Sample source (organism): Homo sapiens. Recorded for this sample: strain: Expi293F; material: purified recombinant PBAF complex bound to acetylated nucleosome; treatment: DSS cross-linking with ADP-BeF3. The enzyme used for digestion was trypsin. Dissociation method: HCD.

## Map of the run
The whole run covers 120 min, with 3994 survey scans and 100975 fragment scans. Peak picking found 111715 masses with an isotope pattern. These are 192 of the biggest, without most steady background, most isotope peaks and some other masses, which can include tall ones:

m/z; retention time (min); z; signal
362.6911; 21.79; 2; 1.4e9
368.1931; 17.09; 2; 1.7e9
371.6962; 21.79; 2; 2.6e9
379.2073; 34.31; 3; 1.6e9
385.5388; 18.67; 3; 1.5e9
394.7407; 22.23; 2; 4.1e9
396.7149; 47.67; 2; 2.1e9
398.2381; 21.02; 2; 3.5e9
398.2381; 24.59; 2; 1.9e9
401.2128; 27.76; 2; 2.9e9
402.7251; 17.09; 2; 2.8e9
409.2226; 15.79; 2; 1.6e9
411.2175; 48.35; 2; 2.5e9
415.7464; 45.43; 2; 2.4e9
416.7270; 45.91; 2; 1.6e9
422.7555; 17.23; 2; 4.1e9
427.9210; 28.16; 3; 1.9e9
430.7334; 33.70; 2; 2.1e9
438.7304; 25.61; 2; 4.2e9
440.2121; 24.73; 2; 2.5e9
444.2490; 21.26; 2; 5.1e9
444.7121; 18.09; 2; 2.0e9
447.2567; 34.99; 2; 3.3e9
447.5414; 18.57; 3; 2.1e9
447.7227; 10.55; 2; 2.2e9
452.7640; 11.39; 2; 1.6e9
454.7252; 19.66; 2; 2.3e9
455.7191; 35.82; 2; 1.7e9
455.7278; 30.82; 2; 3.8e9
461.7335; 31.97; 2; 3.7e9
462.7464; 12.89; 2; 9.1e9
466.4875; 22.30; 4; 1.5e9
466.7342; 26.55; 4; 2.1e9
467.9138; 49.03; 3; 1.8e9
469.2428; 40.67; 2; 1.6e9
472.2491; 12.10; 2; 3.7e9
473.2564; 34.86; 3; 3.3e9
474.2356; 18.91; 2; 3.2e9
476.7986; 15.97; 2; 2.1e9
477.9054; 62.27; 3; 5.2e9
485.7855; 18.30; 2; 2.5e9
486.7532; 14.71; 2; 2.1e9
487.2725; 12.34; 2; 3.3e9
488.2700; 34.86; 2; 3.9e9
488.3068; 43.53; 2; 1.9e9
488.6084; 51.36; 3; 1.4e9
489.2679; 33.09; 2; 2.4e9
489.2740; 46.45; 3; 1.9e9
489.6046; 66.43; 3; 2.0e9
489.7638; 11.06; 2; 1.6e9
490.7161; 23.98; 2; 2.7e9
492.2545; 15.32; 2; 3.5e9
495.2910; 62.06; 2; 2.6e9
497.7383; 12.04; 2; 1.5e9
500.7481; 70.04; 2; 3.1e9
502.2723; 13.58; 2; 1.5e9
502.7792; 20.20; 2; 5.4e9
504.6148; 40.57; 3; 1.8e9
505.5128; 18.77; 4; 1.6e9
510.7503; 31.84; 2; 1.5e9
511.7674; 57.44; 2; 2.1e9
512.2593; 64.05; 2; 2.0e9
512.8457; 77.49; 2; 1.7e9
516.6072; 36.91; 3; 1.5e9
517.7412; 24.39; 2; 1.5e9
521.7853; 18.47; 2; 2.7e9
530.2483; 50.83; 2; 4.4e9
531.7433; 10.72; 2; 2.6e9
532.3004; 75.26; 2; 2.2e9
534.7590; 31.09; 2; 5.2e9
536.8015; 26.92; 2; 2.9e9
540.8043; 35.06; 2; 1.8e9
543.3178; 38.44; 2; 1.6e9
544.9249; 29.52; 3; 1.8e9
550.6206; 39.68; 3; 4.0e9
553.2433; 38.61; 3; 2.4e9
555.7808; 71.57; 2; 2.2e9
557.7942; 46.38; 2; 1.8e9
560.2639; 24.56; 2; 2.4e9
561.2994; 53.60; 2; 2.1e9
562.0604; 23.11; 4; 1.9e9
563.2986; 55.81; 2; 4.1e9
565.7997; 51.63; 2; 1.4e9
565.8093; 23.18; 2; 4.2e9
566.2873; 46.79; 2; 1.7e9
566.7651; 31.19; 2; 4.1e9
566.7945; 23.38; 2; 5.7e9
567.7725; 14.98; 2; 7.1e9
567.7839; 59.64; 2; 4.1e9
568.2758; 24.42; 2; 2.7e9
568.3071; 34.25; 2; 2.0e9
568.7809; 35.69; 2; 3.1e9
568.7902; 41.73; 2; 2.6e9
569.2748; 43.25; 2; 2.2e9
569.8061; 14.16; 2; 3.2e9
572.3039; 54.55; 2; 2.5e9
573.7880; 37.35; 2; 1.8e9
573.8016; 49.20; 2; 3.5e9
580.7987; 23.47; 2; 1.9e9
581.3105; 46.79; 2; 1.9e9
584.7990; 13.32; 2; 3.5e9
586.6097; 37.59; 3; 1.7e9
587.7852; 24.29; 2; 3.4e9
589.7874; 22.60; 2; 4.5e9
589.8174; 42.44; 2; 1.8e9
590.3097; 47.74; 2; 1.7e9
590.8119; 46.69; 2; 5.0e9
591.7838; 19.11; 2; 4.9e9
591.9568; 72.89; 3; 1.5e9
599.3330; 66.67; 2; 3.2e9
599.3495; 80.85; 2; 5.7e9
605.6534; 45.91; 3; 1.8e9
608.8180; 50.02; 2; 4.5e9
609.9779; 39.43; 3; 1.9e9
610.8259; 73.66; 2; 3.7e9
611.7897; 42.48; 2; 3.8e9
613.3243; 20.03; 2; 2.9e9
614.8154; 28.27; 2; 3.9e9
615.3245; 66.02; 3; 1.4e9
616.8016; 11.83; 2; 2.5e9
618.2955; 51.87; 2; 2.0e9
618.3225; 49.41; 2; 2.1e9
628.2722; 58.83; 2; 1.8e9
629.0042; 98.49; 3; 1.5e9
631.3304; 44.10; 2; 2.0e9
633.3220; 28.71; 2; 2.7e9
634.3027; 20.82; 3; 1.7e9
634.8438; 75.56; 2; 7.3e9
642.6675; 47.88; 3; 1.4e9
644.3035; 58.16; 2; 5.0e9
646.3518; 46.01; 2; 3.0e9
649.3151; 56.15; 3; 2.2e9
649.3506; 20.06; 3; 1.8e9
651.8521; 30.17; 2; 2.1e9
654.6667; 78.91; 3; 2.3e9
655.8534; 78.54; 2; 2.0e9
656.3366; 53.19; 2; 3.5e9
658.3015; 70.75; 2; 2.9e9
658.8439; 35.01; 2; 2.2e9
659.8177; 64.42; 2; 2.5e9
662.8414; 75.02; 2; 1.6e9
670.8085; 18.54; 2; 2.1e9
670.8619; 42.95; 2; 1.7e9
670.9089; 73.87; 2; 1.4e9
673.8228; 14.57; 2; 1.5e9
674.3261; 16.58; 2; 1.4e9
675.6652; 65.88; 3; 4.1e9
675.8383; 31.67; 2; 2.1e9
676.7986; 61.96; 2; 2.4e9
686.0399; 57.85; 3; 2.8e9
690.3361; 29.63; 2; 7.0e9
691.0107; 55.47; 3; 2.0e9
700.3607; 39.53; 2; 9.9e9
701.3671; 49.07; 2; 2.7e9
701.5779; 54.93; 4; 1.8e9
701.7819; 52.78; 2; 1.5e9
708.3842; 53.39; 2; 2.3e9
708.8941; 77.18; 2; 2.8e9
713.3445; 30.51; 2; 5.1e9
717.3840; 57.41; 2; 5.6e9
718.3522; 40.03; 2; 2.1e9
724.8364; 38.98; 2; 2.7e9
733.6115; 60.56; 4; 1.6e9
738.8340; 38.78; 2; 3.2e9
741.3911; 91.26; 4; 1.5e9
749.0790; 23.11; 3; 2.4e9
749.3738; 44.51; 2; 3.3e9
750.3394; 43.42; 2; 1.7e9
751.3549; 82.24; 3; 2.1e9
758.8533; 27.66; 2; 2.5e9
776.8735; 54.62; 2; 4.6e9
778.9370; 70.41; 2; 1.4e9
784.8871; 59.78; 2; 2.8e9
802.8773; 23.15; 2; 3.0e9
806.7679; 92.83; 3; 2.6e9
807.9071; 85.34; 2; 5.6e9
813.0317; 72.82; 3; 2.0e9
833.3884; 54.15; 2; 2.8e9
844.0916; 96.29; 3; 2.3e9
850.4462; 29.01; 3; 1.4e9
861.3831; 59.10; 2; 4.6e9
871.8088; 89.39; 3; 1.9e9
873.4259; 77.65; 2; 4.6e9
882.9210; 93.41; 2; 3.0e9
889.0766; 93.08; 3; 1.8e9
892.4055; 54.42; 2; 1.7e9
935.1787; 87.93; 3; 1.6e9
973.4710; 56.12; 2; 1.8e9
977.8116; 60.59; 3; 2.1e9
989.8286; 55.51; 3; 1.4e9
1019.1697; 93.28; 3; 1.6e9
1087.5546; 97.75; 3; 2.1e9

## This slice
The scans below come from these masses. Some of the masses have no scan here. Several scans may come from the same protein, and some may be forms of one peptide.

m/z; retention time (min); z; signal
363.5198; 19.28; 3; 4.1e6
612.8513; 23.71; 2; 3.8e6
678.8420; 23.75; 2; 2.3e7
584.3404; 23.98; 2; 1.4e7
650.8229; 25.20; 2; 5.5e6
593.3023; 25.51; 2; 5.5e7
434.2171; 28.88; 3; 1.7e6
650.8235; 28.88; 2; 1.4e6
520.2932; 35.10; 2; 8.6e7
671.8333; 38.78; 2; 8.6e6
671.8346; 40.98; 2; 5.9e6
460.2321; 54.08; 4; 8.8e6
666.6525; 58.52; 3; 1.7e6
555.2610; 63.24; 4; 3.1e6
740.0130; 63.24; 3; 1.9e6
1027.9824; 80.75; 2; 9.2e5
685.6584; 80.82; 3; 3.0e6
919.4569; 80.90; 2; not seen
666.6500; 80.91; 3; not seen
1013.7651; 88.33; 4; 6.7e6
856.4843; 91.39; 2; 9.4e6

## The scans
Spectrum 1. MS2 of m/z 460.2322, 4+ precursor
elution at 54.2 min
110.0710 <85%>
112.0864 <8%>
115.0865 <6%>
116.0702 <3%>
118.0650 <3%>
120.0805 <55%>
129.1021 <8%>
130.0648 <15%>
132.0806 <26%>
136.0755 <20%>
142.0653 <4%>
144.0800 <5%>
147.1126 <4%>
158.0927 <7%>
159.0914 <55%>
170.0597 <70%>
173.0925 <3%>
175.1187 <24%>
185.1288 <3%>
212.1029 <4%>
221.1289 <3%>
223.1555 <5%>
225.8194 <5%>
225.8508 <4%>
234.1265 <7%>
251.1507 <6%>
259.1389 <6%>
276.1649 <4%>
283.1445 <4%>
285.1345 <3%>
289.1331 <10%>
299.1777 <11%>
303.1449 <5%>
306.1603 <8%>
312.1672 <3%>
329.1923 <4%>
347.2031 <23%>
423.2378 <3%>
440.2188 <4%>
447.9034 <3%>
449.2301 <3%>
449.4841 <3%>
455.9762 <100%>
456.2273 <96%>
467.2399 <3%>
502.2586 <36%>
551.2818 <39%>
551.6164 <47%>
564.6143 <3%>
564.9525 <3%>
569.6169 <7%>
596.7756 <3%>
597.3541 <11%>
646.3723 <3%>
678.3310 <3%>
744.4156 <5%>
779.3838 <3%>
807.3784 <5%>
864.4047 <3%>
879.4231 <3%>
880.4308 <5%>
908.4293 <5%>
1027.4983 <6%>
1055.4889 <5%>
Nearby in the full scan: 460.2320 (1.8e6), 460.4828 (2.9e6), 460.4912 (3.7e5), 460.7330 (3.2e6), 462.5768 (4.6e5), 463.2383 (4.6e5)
Candidate: WFYRPNETFHLATR
Estimated probability: 99%
Assignments:
110.0710  H immonium
112.0864  R-17 immonium
120.0805  F immonium
136.0755  Y immonium
158.0927  y1-17
159.0914  W immonium
173.0925  internal AT
175.1187  y1
185.1288  internal LA
212.1029  internal PN
223.1555  internal HL-28
251.1507  internal HL
259.1389  y2-17
276.1649  y2
285.1345  internal FH
299.1777  y5^2
306.1603  a2
329.1923  y3-18
347.2031  y3
423.2378  y7^2
447.9034  y11^3
455.9762  precursor-17^4
456.2273  precursor-17^4+i
467.2399  internal FYR
502.2586  y12^3
551.2818  y13^3
551.6164  y13^3+i
597.3541  y5
744.4156  y6
864.4047  b6

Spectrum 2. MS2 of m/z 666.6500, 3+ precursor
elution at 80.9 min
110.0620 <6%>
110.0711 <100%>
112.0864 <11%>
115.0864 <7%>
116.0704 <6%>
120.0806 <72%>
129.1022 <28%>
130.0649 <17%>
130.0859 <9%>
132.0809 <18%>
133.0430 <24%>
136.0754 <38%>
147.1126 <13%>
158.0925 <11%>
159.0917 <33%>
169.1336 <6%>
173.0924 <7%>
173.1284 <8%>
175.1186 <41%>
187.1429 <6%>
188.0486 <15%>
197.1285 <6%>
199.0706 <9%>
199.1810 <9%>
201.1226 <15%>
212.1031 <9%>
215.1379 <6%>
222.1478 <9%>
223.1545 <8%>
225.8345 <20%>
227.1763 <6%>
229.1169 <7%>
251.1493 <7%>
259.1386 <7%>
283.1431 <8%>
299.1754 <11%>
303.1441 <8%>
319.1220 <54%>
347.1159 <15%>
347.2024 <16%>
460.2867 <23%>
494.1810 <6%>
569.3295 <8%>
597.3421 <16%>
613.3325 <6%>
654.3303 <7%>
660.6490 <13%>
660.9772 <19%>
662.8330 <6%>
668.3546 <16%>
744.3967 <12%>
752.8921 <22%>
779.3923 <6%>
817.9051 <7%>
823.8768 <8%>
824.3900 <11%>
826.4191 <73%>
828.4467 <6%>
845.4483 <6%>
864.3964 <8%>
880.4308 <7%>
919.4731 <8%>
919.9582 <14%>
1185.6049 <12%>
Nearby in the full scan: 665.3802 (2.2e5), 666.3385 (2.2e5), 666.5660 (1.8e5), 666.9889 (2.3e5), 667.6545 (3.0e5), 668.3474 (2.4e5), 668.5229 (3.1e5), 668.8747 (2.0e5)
Against scan 1, the neutral mass is about 160.03 Da heavier. The peaks in common include scan 1's y1, y3, y5 and y5^2.
Candidate: C(cam)WFYRPNETFHLATR
Estimated probability: 99%
Assignments:
110.0711  H immonium
112.0864  R-17 immonium
120.0806  F immonium
133.0430  a1
136.0754  Y immonium
158.0925  y1-17
159.0917  W immonium
173.0924  internal AT
175.1186  y1
212.1031  internal PN
223.1545  internal HL-28
251.1493  internal HL
259.1386  y2-17
299.1754  y5^2
319.1220  a2
347.1159  b2
347.2024  y3
460.2867  y4
494.1810  b3
597.3421  y5
660.6490  precursor-18^3
660.9772  precursor-17^3
662.8330  y11-17^2
752.8921  y12^2
817.9051  y13-17^2
826.4191  y13^2
828.4467  y7-17
845.4483  y7
919.4731  y14^2
1185.6049  y10

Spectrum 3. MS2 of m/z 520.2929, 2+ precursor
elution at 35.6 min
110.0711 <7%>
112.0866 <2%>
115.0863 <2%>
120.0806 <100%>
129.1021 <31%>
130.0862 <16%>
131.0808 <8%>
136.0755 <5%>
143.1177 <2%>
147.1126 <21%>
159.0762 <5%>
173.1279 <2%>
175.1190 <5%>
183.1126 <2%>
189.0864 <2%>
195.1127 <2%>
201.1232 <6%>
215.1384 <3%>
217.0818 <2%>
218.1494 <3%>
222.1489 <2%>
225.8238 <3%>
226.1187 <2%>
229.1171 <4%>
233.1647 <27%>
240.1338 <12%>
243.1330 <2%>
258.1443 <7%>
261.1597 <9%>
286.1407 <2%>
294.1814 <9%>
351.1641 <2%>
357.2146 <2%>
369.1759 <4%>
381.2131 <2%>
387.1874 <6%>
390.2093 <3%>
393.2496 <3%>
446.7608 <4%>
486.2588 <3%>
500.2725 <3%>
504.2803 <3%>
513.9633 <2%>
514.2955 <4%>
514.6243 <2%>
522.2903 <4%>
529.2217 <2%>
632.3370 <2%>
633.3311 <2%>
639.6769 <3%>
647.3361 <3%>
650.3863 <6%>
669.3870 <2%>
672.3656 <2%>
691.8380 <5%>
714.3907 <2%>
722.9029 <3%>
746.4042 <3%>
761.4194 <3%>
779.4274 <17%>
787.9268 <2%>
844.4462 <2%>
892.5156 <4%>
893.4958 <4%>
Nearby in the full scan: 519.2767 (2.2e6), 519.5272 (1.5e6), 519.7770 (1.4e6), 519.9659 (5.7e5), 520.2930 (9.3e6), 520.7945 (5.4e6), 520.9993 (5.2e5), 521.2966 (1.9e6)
Candidate: FLEKEVFK
Estimated probability: 99%
Assignments:
120.0806  F immonium
129.1021  y1-18
130.0862  y1-17
147.1126  y1
201.1232  internal EV-28
215.1384  internal LE-28
229.1171  internal EV
233.1647  a2
240.1338  internal EK-18
243.1330  internal LE
258.1443  internal EK
261.1597  b2
294.1814  y2
357.2146  internal KEV
369.1759  internal EKE-18
381.2131  y6-18^2
387.1874  internal EKE
393.2496  y3
446.7608  y7^2
486.2588  internal EKEV
500.2725  internal LEKE
504.2803  y4-18
522.2903  y4
647.3361  b5
650.3863  y5
746.4042  b6
761.4194  y6-18
779.4274  y6
892.5156  y7

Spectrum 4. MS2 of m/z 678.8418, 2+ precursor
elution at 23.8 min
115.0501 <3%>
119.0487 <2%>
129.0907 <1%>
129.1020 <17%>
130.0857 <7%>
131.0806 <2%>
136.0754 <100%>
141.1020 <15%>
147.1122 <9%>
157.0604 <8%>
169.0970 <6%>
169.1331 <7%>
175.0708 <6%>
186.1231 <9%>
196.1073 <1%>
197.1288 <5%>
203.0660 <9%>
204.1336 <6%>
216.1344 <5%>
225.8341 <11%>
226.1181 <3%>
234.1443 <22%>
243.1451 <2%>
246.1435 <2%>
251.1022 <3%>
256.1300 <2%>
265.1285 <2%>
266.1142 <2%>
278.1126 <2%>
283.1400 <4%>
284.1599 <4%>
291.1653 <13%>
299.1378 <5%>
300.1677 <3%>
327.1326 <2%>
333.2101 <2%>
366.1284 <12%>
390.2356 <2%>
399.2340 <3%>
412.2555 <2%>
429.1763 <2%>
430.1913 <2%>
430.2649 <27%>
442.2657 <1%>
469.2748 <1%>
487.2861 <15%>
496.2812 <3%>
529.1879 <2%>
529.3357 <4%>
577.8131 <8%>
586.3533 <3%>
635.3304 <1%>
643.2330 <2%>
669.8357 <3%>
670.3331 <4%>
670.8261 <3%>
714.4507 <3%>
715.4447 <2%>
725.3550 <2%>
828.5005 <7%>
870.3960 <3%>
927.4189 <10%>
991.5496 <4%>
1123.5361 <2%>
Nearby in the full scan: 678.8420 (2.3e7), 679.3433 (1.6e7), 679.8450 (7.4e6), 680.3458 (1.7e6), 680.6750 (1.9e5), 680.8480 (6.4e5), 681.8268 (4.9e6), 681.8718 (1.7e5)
Candidate: SDYYNK(cam)VPVSK
Estimated probability: 75%
Assignments:
129.1020  y1-18
130.0857  y1-17
136.0754  Y immonium
147.1122  y1
169.1331  internal VP-28
175.0708  a2
197.1288  internal VP
203.0660  b2
216.1344  y2-18
234.1443  y2
278.1126  internal YN
284.1599  internal PVS
299.1378  internal YY-28
300.1677  internal NK(cam)
327.1326  internal YY
333.2101  y3
366.1284  b3
399.2340  internal NK(cam)V
412.2555  y4-18
430.2649  y4
496.2812  y8^2
529.1879  b4
529.3357  y5
577.8131  y9^2
635.3304  y10^2
643.2330  b5
669.8357  precursor-18^2
670.3331  precursor-17^2
714.4507  y6
828.5005  y7
927.4189  b7
991.5496  y8
1123.5361  b9

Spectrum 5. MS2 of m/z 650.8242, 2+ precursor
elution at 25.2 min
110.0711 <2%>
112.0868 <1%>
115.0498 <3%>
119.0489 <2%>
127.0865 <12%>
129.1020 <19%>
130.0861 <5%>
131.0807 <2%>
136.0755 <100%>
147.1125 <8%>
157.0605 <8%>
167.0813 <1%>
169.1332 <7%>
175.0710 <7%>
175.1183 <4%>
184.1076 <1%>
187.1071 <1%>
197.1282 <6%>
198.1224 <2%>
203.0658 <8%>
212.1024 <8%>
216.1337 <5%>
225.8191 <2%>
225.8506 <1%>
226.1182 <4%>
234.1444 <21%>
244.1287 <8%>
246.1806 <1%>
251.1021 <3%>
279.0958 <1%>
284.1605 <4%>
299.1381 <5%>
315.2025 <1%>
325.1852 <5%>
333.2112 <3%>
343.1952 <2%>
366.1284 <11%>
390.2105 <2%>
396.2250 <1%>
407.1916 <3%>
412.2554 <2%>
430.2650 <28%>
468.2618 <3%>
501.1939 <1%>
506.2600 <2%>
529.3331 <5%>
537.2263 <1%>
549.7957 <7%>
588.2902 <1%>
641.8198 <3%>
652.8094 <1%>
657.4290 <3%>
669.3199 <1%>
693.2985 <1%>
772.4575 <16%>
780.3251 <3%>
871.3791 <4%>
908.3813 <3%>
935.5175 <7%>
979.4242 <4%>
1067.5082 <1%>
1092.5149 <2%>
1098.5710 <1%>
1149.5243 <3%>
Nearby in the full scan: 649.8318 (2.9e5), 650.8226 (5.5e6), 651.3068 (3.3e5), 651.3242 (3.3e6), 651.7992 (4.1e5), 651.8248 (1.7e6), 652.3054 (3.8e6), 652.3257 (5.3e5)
Candidate: SDYYN(deam)KVPVSK
Estimated probability: 99%
Assignments:
129.1020  y1-18
130.0861  y1-17
136.0755  Y immonium
147.1125  y1
169.1332  internal VP-28
175.0710  a2
187.1071  internal VS
197.1282  internal VP
203.0658  b2
216.1337  y2-18
234.1444  y2
244.1287  internal N(deam)K
251.1021  internal DY-28
279.0958  internal DY
284.1605  internal PVS
315.2025  y3-18
333.2112  y3
343.1952  internal N(deam)KV
366.1284  b3
407.1916  internal YN(deam)K
412.2554  y4-18
430.2650  y4
468.2618  y8^2
506.2600  internal YN(deam)KV
529.3331  y5
549.7957  y9^2
641.8198  precursor-18^2
657.4290  y6
772.4575  y7
871.3791  b7
935.5175  y8
1067.5082  b9
1098.5710  y9

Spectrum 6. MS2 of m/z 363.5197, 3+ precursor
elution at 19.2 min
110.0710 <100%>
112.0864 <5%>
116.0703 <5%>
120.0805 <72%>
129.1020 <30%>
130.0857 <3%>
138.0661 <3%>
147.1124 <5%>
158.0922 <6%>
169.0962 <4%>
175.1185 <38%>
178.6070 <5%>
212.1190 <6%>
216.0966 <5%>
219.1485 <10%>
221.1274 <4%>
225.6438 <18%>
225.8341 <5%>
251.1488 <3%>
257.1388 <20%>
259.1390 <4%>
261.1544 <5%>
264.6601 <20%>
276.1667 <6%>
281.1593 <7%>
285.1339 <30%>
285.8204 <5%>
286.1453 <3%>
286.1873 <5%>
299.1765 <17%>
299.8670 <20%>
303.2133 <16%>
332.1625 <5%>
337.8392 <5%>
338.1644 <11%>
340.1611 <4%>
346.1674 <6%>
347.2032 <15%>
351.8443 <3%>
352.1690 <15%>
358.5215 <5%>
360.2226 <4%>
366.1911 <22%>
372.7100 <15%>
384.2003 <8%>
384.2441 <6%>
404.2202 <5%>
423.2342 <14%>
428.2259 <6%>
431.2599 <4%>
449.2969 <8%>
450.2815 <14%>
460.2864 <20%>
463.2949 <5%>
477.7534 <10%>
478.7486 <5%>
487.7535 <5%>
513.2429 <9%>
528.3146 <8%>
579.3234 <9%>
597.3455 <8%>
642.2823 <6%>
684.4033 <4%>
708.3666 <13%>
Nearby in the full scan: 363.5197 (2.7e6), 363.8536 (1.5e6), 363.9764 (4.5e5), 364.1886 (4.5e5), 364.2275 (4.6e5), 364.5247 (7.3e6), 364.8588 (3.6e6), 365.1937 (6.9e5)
Against scan 1, this peptide measures about 749.36 Da lighter. Shared peaks include scan 1's y1, y2, y3, y5, y5^2 and y7^2.
Candidate: NETFHLATR
Estimated probability: 99%
Assignments:
110.0710  H immonium
112.0864  R-17 immonium
120.0805  F immonium
158.0922  y1-17
175.1185  y1
216.0966  a2
251.1488  internal HL
257.1388  internal FH-28
259.1390  y2-17
276.1667  y2
285.1339  internal FH
299.1765  y5^2
347.2032  y3
372.7100  y6^2
423.2342  y7^2
460.2864  y4
478.7486  y8-18^2
487.7535  y8^2
597.3455  y5

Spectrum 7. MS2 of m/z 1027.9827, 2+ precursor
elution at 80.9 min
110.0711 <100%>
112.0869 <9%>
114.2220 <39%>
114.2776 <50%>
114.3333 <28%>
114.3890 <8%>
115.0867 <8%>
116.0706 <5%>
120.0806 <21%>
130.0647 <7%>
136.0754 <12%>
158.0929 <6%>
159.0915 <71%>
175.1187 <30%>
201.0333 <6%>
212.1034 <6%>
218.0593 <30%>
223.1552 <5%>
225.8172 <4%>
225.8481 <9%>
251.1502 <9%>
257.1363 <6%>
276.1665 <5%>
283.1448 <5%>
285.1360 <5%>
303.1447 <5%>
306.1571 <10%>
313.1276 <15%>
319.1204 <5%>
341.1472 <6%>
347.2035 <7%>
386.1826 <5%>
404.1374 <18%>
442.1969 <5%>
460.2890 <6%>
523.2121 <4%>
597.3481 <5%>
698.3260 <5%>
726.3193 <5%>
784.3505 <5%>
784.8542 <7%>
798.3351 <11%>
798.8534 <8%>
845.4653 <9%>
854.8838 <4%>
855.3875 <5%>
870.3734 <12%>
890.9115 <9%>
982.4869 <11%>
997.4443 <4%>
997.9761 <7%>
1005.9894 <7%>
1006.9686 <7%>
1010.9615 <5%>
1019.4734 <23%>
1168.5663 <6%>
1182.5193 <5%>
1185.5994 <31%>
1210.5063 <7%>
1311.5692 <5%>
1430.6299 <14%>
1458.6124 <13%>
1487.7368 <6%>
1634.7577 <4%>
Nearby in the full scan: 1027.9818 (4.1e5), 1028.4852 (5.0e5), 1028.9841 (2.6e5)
Against scan 2, the neutral mass is about 57.02 Da heavier. The peaks in common include that scan's y1, y3, y4, y5, y7 and y10. Shifted by that mass: scan 2's b2 to 404.1374 (b3 here).
Candidate: GC(cam)WFYRPNETFHLATR
Estimated probability: 99%
Assignments:
110.0711  H immonium
112.0869  R-17 immonium
120.0806  F immonium
136.0754  Y immonium
158.0929  y1-17
159.0915  W immonium
175.1187  y1
212.1034  internal PN
218.0593  b2
223.1552  internal HL-28
251.1502  internal HL
276.1665  y2
285.1360  internal FH
341.1472  internal PNE
347.2035  y3
386.1826  internal TFH
404.1374  b3
460.2890  y4
597.3481  y5
726.3193  internal PNETFH
798.3351  b12^2
845.4653  y7
854.8838  b13^2
855.3875  b13^2+i
870.3734  b6
1019.4734  precursor-17^2
1168.5663  y10-17
1182.5193  a9
1185.5994  y10
1210.5063  b9
1311.5692  b10
1430.6299  a11
1458.6124  b11
1487.7368  y12-17

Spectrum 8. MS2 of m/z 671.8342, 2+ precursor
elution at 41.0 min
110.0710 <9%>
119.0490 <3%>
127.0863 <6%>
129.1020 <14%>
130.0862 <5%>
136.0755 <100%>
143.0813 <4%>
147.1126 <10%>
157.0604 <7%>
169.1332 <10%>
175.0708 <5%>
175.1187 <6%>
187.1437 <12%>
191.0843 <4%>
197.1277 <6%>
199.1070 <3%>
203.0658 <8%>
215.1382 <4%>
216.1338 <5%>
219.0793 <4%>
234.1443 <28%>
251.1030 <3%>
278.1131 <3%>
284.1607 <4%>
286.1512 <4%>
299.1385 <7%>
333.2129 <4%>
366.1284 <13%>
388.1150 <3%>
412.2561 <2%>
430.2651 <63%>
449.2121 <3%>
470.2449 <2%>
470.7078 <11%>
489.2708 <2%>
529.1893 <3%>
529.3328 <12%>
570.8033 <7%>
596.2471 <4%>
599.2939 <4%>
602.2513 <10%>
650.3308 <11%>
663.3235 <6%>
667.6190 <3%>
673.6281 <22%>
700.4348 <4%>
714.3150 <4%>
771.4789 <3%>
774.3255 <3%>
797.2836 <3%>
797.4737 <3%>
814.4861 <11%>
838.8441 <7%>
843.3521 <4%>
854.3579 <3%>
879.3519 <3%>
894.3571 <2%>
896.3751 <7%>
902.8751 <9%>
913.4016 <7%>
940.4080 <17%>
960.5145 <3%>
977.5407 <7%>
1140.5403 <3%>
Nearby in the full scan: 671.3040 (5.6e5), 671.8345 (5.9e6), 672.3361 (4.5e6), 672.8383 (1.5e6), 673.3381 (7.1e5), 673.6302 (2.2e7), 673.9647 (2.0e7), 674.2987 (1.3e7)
Against scan 5, the neutral mass is about 42.02 Da heavier. Shared peaks include scan 5's b2, b3, y1, y2, y3, y4 and y5. Shifted by that mass, divided by the ion's charge: scan 5's b7 to 913.4016, y8 to 977.5407, y8^2 to 489.2708, y9^2 to 570.8033.
Candidate: SDYYNK(carb)VPVSK
Estimated probability: 90%
Assignments:
129.1020  y1-18
130.0862  y1-17
136.0755  Y immonium
147.1126  y1
169.1332  internal VP-28
175.0708  a2
197.1277  internal VP
203.0658  b2
216.1338  y2-18
234.1443  y2
278.1131  internal YN
284.1607  internal PVS
286.1512  internal NK(carb)
333.2129  y3
366.1284  b3
412.2561  y4-18
430.2651  y4
449.2121  internal YNK(carb)
489.2708  y8^2
529.1893  b4
529.3328  y5
570.8033  y9^2
663.3235  precursor-17^2
700.4348  y6
896.3751  b7-17
913.4016  b7
960.5145  y8-17
977.5407  y8

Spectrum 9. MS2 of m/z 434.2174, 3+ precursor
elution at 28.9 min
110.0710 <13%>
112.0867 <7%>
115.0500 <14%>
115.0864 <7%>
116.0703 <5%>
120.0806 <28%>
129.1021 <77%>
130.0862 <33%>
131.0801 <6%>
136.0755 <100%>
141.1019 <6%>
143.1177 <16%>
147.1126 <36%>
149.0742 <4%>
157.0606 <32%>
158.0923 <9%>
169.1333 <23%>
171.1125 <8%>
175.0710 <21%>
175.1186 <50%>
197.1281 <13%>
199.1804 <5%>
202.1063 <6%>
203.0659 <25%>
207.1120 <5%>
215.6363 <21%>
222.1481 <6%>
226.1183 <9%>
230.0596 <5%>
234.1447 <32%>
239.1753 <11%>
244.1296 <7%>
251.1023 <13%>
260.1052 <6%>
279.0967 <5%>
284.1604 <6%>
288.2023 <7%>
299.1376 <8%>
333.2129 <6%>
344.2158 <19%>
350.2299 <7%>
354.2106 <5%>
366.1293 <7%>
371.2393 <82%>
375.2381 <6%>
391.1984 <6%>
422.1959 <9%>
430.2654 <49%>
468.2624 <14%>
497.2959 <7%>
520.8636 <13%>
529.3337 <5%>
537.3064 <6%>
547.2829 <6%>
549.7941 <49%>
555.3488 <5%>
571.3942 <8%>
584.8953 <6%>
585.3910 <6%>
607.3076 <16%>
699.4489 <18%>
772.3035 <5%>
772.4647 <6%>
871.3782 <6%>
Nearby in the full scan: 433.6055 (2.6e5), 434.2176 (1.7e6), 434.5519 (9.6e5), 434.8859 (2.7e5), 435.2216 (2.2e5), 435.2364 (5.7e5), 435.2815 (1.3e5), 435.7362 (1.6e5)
The same neutral mass as scan 5, at another charge, but 4 min later. The peaks in common include that scan's b7, y1, y2, y3, y4, y5, y8^2 and y9^2.
Candidate: SDYYN(deam)KVPVSK
Estimated probability: 98%
Assignments:
129.1021  y1-18
130.0862  y1-17
136.0755  Y immonium
147.1126  y1
169.1333  internal VP-28
175.0710  a2
197.1281  internal VP
203.0659  b2
215.6363  y4^2
234.1447  y2
244.1296  internal N(deam)K
251.1023  internal DY-28
279.0967  internal DY
284.1604  internal PVS
333.2129  y3
366.1293  b3
430.2654  y4
468.2624  y8^2
529.3337  y5
549.7941  y9^2
607.3076  y10^2
871.3782  b7

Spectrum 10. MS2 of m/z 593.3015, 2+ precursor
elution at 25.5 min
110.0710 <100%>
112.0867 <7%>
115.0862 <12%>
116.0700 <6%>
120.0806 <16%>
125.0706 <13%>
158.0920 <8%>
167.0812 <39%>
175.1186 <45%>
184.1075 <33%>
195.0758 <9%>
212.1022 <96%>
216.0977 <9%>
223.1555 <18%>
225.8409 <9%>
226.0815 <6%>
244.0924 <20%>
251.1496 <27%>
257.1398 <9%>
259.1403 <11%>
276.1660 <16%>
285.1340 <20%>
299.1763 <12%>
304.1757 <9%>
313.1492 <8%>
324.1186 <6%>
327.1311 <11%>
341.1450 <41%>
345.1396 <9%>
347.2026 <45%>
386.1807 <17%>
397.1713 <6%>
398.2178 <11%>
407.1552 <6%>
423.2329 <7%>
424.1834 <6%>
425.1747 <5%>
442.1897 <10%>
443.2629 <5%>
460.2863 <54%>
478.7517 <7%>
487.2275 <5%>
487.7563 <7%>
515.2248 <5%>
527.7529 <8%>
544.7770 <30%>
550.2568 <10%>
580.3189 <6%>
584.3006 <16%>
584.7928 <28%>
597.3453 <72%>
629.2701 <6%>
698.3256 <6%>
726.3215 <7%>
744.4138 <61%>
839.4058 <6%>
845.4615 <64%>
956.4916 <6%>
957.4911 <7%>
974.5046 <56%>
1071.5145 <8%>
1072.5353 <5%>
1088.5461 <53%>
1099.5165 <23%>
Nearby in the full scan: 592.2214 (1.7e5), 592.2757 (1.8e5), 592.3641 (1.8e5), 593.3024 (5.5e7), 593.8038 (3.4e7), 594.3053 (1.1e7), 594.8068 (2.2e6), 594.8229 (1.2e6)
Relative to scan 6, the neutral mass is about 97.05 Da heavier. Recurring here: that scan's y1, y2, y3, y4, y5, y5^2, y7^2 and y8^2.
Candidate: PNETFHLATR
Estimated probability: 99%
Assignments:
110.0710  H immonium
112.0867  R-17 immonium
120.0806  F immonium
158.0920  y1-17
175.1186  y1
184.1075  a2
195.0758  b2-17
212.1022  b2
216.0977  internal NE-28
223.1555  internal HL-28
226.0815  internal NE-18
244.0924  internal NE
251.1496  internal HL
257.1398  internal FH-28
259.1403  y2-17
276.1660  y2
285.1340  internal FH
299.1763  y5^2
313.1492  a3
324.1186  b3-17
327.1311  internal NET-18
341.1450  b3
345.1396  internal NET
347.2026  y3
386.1807  internal TFH
398.2178  internal FHL
423.2329  y7^2
424.1834  b4-18
442.1897  b4
443.2629  y4-17
460.2863  y4
478.7517  y8-18^2
487.7563  y8^2
515.2248  internal ETFH
544.7770  y9^2
580.3189  y5-17
584.3006  precursor-18^2
584.7928  precursor-17^2
597.3453  y5
698.3256  a6
726.3215  b6
744.4138  y6
839.4058  b7
845.4615  y7
956.4916  y8-18
974.5046  y8
1071.5145  y9-17
1088.5461  y9

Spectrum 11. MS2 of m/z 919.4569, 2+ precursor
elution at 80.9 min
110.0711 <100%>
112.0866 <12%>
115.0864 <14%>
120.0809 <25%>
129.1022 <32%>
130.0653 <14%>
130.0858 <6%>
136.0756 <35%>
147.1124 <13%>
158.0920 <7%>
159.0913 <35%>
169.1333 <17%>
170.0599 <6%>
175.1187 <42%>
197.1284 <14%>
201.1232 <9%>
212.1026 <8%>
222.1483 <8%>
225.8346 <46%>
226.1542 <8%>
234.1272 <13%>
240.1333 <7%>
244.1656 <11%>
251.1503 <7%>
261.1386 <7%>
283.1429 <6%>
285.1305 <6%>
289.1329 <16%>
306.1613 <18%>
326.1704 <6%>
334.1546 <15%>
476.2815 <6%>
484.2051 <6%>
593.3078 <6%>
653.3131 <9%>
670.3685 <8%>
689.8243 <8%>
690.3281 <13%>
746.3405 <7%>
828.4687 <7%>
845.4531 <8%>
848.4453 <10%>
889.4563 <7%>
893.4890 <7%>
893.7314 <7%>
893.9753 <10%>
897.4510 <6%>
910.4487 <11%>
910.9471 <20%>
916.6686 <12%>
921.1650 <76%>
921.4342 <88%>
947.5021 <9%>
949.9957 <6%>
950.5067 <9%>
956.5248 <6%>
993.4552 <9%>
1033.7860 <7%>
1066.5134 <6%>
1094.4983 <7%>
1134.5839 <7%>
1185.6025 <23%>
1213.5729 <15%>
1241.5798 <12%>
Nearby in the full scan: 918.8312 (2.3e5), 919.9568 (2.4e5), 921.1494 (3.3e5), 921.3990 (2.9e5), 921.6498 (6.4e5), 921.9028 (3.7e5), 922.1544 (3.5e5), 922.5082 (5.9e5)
Relative to scan 2, the neutral mass is about 160.03 Da lighter. Recurring here: scan 2's y1, y7 and y10. Moved by the same mass: that scan's b3 to 334.1546 (b2 here).
Candidate: WFYRPNETFHLATR
Estimated probability: 99%
Assignments:
110.0711  H immonium
112.0866  R-17 immonium
120.0809  F immonium
136.0756  Y immonium
158.0920  y1-17
159.0913  W immonium
175.1187  y1
306.1613  a2
334.1546  b2
593.3078  y10^2
653.3131  b4
689.8243  b10^2
690.3281  b10^2+i
845.4531  y7
910.4487  precursor-18^2
910.9471  precursor-17^2
993.4552  b7
1066.5134  a8
1094.4983  b8
1185.6025  y10
1213.5729  a9
1241.5798  b9

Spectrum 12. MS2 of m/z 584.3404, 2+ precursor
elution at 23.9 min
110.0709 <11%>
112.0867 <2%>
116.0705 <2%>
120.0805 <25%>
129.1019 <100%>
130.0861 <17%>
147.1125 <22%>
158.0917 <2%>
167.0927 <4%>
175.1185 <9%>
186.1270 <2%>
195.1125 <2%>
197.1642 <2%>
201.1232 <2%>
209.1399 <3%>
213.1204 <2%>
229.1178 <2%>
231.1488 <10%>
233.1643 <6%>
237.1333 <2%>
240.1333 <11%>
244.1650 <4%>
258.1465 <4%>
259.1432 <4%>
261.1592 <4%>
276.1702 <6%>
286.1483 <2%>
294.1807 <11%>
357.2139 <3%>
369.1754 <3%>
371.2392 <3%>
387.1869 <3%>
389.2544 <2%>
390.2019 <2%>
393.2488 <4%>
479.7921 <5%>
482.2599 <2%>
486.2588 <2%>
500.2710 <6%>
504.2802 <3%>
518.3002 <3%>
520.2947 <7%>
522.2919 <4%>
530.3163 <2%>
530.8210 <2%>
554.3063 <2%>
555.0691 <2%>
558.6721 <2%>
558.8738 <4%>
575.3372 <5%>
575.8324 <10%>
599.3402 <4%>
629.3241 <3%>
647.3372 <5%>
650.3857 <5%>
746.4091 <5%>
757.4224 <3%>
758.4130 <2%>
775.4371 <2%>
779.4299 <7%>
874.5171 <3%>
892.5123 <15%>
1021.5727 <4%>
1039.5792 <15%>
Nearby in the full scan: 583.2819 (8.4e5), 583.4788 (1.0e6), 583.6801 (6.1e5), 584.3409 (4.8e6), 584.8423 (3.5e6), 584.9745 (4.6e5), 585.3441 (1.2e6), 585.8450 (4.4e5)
Relative to scan 3, the neutral mass is about 128.10 Da heavier. Shared peaks include scan 3's y1, y2, y3, y4, y5, y6 and y7. Shifted by that mass: scan 3's b2 to 389.2544 (b3 here), b5 to 775.4371 (b6 here).
Candidate: KFLEKEVFK
Estimated probability: 99%
Assignments:
120.0805  F immonium
129.1019  y1-18
130.0861  y1-17
147.1125  y1
201.1232  internal EV-28
229.1178  internal EV
233.1643  internal FL-28
240.1333  internal EK-18
258.1465  internal EK
259.1432  b2-17
261.1592  internal FL
276.1702  b2
294.1807  y2
357.2139  internal KEV
369.1754  internal EKE-18
387.1869  internal EKE
389.2544  b3
390.2019  internal FLE
393.2488  y3
486.2588  internal EKEV
500.2710  internal LEKE
504.2802  y4-18
518.3002  b4
520.2947  y8^2
522.2919  y4
575.3372  precursor-18^2
575.8324  precursor-17^2
650.3857  y5
757.4224  b6-18
758.4130  b6-17
775.4371  b6
779.4299  y6
892.5123  y7
1021.5727  b8
1039.5792  y8

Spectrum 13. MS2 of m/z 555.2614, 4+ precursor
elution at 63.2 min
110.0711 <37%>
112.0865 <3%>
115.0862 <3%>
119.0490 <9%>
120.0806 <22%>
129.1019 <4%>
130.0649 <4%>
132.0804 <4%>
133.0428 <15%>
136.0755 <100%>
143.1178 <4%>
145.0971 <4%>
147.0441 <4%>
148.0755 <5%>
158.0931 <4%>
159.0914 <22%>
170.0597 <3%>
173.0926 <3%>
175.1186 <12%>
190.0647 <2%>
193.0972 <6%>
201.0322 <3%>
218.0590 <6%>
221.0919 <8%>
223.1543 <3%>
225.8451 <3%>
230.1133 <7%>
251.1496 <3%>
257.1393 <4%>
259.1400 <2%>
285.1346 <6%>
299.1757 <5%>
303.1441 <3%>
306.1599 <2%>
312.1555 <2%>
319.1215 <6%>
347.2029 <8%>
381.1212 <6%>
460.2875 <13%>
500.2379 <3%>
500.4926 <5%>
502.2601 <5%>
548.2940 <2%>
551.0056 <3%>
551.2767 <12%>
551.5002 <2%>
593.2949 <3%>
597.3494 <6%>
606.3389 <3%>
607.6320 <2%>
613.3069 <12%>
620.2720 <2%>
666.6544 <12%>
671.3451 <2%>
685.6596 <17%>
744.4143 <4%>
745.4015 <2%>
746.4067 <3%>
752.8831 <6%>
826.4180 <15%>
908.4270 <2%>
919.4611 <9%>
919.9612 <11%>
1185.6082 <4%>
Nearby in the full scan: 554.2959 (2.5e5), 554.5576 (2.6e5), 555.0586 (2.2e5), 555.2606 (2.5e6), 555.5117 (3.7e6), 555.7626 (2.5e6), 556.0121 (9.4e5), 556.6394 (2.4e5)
Relative to scan 7, the neutral mass is about 163.07 Da heavier. Shared peaks include scan 7's y1, y3, y4, y5 and y10. Moved by the same mass: scan 7's b2 to 381.1212 (b3 here).
Candidate: YGC(cam)WFYRPNETFHLATR
Estimated probability: 99%
Assignments:
110.0711  H immonium
112.0865  R-17 immonium
120.0806  F immonium
133.0428  C(cam) immonium
136.0755  Y immonium
145.0971  internal AT-28
158.0931  y1-17
159.0914  W immonium
173.0926  internal AT
175.1186  y1
190.0647  internal GC(cam)-28
193.0972  a2
218.0590  internal GC(cam)
221.0919  b2
223.1543  internal HL-28
251.1496  internal HL
257.1393  internal FH-28
259.1400  y2-17
285.1346  internal FH
299.1757  y5^2
347.2029  y3
381.1212  b3
460.2875  y4
500.2379  y15^4
500.4926  y15^4+i
502.2601  y12^3
551.0056  precursor-17^4
551.2767  y13^3
593.2949  y10^2
597.3494  y5
613.3069  y14^3
666.6544  y15^3
671.3451  y11^2
685.6596  y16^3
744.4143  y6
752.8831  y12^2
826.4180  y13^2
919.4611  y14^2
919.9612  y14^2+i
1185.6082  y10

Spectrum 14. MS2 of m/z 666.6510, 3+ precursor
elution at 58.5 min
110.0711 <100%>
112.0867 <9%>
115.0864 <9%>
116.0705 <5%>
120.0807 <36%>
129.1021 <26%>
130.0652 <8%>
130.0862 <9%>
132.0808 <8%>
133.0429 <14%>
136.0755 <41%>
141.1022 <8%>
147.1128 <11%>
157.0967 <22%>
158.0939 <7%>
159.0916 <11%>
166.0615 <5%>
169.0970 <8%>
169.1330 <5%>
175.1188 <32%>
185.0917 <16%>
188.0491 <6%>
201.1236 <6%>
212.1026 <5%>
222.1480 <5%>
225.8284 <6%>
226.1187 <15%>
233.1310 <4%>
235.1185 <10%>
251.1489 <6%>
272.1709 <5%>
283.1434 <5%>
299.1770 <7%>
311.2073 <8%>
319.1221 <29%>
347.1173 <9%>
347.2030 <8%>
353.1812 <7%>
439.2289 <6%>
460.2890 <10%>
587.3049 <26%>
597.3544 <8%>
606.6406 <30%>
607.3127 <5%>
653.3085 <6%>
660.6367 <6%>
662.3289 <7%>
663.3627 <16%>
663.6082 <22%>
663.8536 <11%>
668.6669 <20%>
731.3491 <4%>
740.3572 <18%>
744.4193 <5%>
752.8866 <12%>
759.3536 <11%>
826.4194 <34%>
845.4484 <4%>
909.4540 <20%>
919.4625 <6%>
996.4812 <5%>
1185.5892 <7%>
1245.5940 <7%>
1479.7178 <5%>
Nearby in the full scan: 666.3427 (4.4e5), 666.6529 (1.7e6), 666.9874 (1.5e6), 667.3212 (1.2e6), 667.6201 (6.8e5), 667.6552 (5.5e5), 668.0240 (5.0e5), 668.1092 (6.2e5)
The same precursor as scan 2, but 22 min earlier. The peaks in common include that scan's y3, y4, y5, y5^2, y10, y12^2, y13^2 and y14^2.
Candidate: C(cam)WFYRPNETFHLATR
Estimated probability: 99%
Assignments:
110.0711  H immonium
112.0867  R-17 immonium
120.0807  F immonium
133.0429  a1
136.0755  Y immonium
158.0939  y1-17
159.0916  W immonium
175.1188  y1
212.1026  internal PN
251.1489  internal HL
299.1770  y5^2
319.1221  a2
347.1173  b2
347.2030  y3
460.2890  y4
597.3544  y5
744.4193  y6
752.8866  y12^2
826.4194  y13^2
919.4625  y14^2
1185.5892  y10

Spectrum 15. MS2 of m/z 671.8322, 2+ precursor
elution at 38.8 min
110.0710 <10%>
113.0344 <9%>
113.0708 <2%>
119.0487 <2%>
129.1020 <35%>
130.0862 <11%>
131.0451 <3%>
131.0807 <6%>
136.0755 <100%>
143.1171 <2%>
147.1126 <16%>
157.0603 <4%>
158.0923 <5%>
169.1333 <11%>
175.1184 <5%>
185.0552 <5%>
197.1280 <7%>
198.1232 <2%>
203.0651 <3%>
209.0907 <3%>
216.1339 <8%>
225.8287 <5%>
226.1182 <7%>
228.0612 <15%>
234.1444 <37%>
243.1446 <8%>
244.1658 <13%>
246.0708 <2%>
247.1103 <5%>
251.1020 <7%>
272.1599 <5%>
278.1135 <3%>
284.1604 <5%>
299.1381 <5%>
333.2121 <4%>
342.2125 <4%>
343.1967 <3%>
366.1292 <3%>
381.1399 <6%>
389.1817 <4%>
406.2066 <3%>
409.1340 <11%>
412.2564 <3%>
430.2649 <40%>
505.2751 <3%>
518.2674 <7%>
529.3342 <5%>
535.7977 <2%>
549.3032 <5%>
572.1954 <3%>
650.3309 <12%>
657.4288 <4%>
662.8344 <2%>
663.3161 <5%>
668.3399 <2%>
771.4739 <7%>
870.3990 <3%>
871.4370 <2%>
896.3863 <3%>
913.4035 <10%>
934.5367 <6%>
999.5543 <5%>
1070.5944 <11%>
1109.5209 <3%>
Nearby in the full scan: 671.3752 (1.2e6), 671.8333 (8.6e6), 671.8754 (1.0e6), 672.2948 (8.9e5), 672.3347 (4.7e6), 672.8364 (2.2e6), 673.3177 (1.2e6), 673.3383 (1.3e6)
Same precursor as scan 8, but 2 min earlier. A modification may sit on another residue here, which would move the fragments between the two sites. Recurring here: that scan's b7, y1, y2, y3, y4 and y5.
Candidate: (carb)-SDYYNKVPVSK
Estimated probability: 90%
Assignments:
129.1020  y1-18
130.0862  y1-17
131.0451  b1
136.0755  Y immonium
147.1126  y1
169.1333  internal VP-28
197.1280  internal VP
216.1339  y2-18
228.0612  b2-18
234.1444  y2
243.1446  internal NK
246.0708  b2
278.1135  internal YN
284.1604  internal PVS
333.2121  y3
342.2125  internal NKV
381.1399  a3
406.2066  internal YNK
409.1340  b3
412.2564  y4-18
430.2649  y4
505.2751  internal YNKV
529.3342  y5
549.3032  y9^2
572.1954  b4
657.4288  y6
662.8344  precursor-18^2
663.3161  precursor-17^2
771.4739  y7
896.3863  b7-17
913.4035  b7
934.5367  y8
1109.5209  b9

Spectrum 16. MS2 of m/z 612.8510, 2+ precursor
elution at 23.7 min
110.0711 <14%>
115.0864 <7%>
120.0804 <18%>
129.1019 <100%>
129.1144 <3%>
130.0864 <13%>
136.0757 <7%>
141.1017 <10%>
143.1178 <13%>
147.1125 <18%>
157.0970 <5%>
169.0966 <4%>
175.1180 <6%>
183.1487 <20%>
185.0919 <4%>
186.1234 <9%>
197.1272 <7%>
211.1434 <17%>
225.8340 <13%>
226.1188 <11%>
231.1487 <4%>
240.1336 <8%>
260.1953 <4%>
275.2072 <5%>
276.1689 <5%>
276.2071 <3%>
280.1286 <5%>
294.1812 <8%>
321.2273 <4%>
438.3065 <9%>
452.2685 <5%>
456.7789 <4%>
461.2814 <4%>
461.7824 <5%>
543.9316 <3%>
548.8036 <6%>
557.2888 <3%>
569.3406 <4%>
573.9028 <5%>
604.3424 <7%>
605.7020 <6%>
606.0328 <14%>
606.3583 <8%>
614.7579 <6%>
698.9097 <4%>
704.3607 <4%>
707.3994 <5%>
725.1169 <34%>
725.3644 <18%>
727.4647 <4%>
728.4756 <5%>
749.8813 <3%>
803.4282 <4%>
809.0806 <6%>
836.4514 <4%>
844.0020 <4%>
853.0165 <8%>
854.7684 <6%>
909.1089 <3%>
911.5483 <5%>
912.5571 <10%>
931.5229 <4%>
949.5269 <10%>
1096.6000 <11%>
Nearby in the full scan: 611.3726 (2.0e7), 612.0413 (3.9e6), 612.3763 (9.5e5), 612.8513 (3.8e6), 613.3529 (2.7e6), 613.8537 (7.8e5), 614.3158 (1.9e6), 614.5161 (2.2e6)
Relative to scan 12, this peptide measures about 57.02 Da heavier. Recurring here: that scan's b2, y1 and y2. Shifted by that mass, divided by the ion's charge: that scan's y5 to 707.3994, y6 to 836.4514, y7 to 949.5269, y8 to 1096.6000, y8^2 to 548.8036.
Candidate: KFLEK(cam)EVFK
Estimated probability: 60%
Could also be: KFLEKE(cam)VFK (10%)
Too few site-determining ions to place the modification firmly.
Assignments, taking the likeliest candidate:
120.0804  F immonium
129.1019  y1-18
130.0864  y1-17
147.1125  y1
276.1689  b2
294.1812  y2
548.8036  y8^2
604.3424  precursor-17^2
707.3994  y5
836.4514  y6
931.5229  b7
949.5269  y7
1096.6000  y8

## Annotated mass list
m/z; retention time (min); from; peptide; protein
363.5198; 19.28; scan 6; NETFHLATR; PBRM1
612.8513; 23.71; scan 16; KFLEK(cam)EVFK (uncertain); PBRM1, if the peptide is right
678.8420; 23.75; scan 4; SDYYNK(cam)VPVSK (uncertain); PBRM1, if the peptide is right
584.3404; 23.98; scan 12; KFLEKEVFK; PBRM1
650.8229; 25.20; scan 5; SDYYN(deam)KVPVSK; PBRM1
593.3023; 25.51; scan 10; PNETFHLATR; PBRM1
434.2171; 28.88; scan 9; SDYYN(deam)KVPVSK; PBRM1
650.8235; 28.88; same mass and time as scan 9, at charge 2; SDYYN(deam)KVPVSK; PBRM1
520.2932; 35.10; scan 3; FLEKEVFK; PBRM1
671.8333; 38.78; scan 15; (carb)-SDYYNKVPVSK; PBRM1
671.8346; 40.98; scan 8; SDYYNK(carb)VPVSK; PBRM1
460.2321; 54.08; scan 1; WFYRPNETFHLATR; PBRM1
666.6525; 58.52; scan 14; C(cam)WFYRPNETFHLATR; PBRM1
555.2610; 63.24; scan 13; YGC(cam)WFYRPNETFHLATR; PBRM1
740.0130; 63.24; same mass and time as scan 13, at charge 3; YGC(cam)WFYRPNETFHLATR; PBRM1
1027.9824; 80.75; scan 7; GC(cam)WFYRPNETFHLATR; PBRM1
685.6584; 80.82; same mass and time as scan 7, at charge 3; GC(cam)WFYRPNETFHLATR; PBRM1
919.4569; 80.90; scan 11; WFYRPNETFHLATR; PBRM1
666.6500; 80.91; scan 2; C(cam)WFYRPNETFHLATR; PBRM1
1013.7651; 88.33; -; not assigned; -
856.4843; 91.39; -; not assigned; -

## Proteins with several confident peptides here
- Scans 1, 2, 3, 5, 6, 7, 8, 9, 10, 11, 12, 13, 14 and 15: 9 peptides of Protein polybromo-1 (PBRM1, Q86U86). These scans cover residues 994-1030 of its 1689 residues. Scans 4 and 16 may belong here too.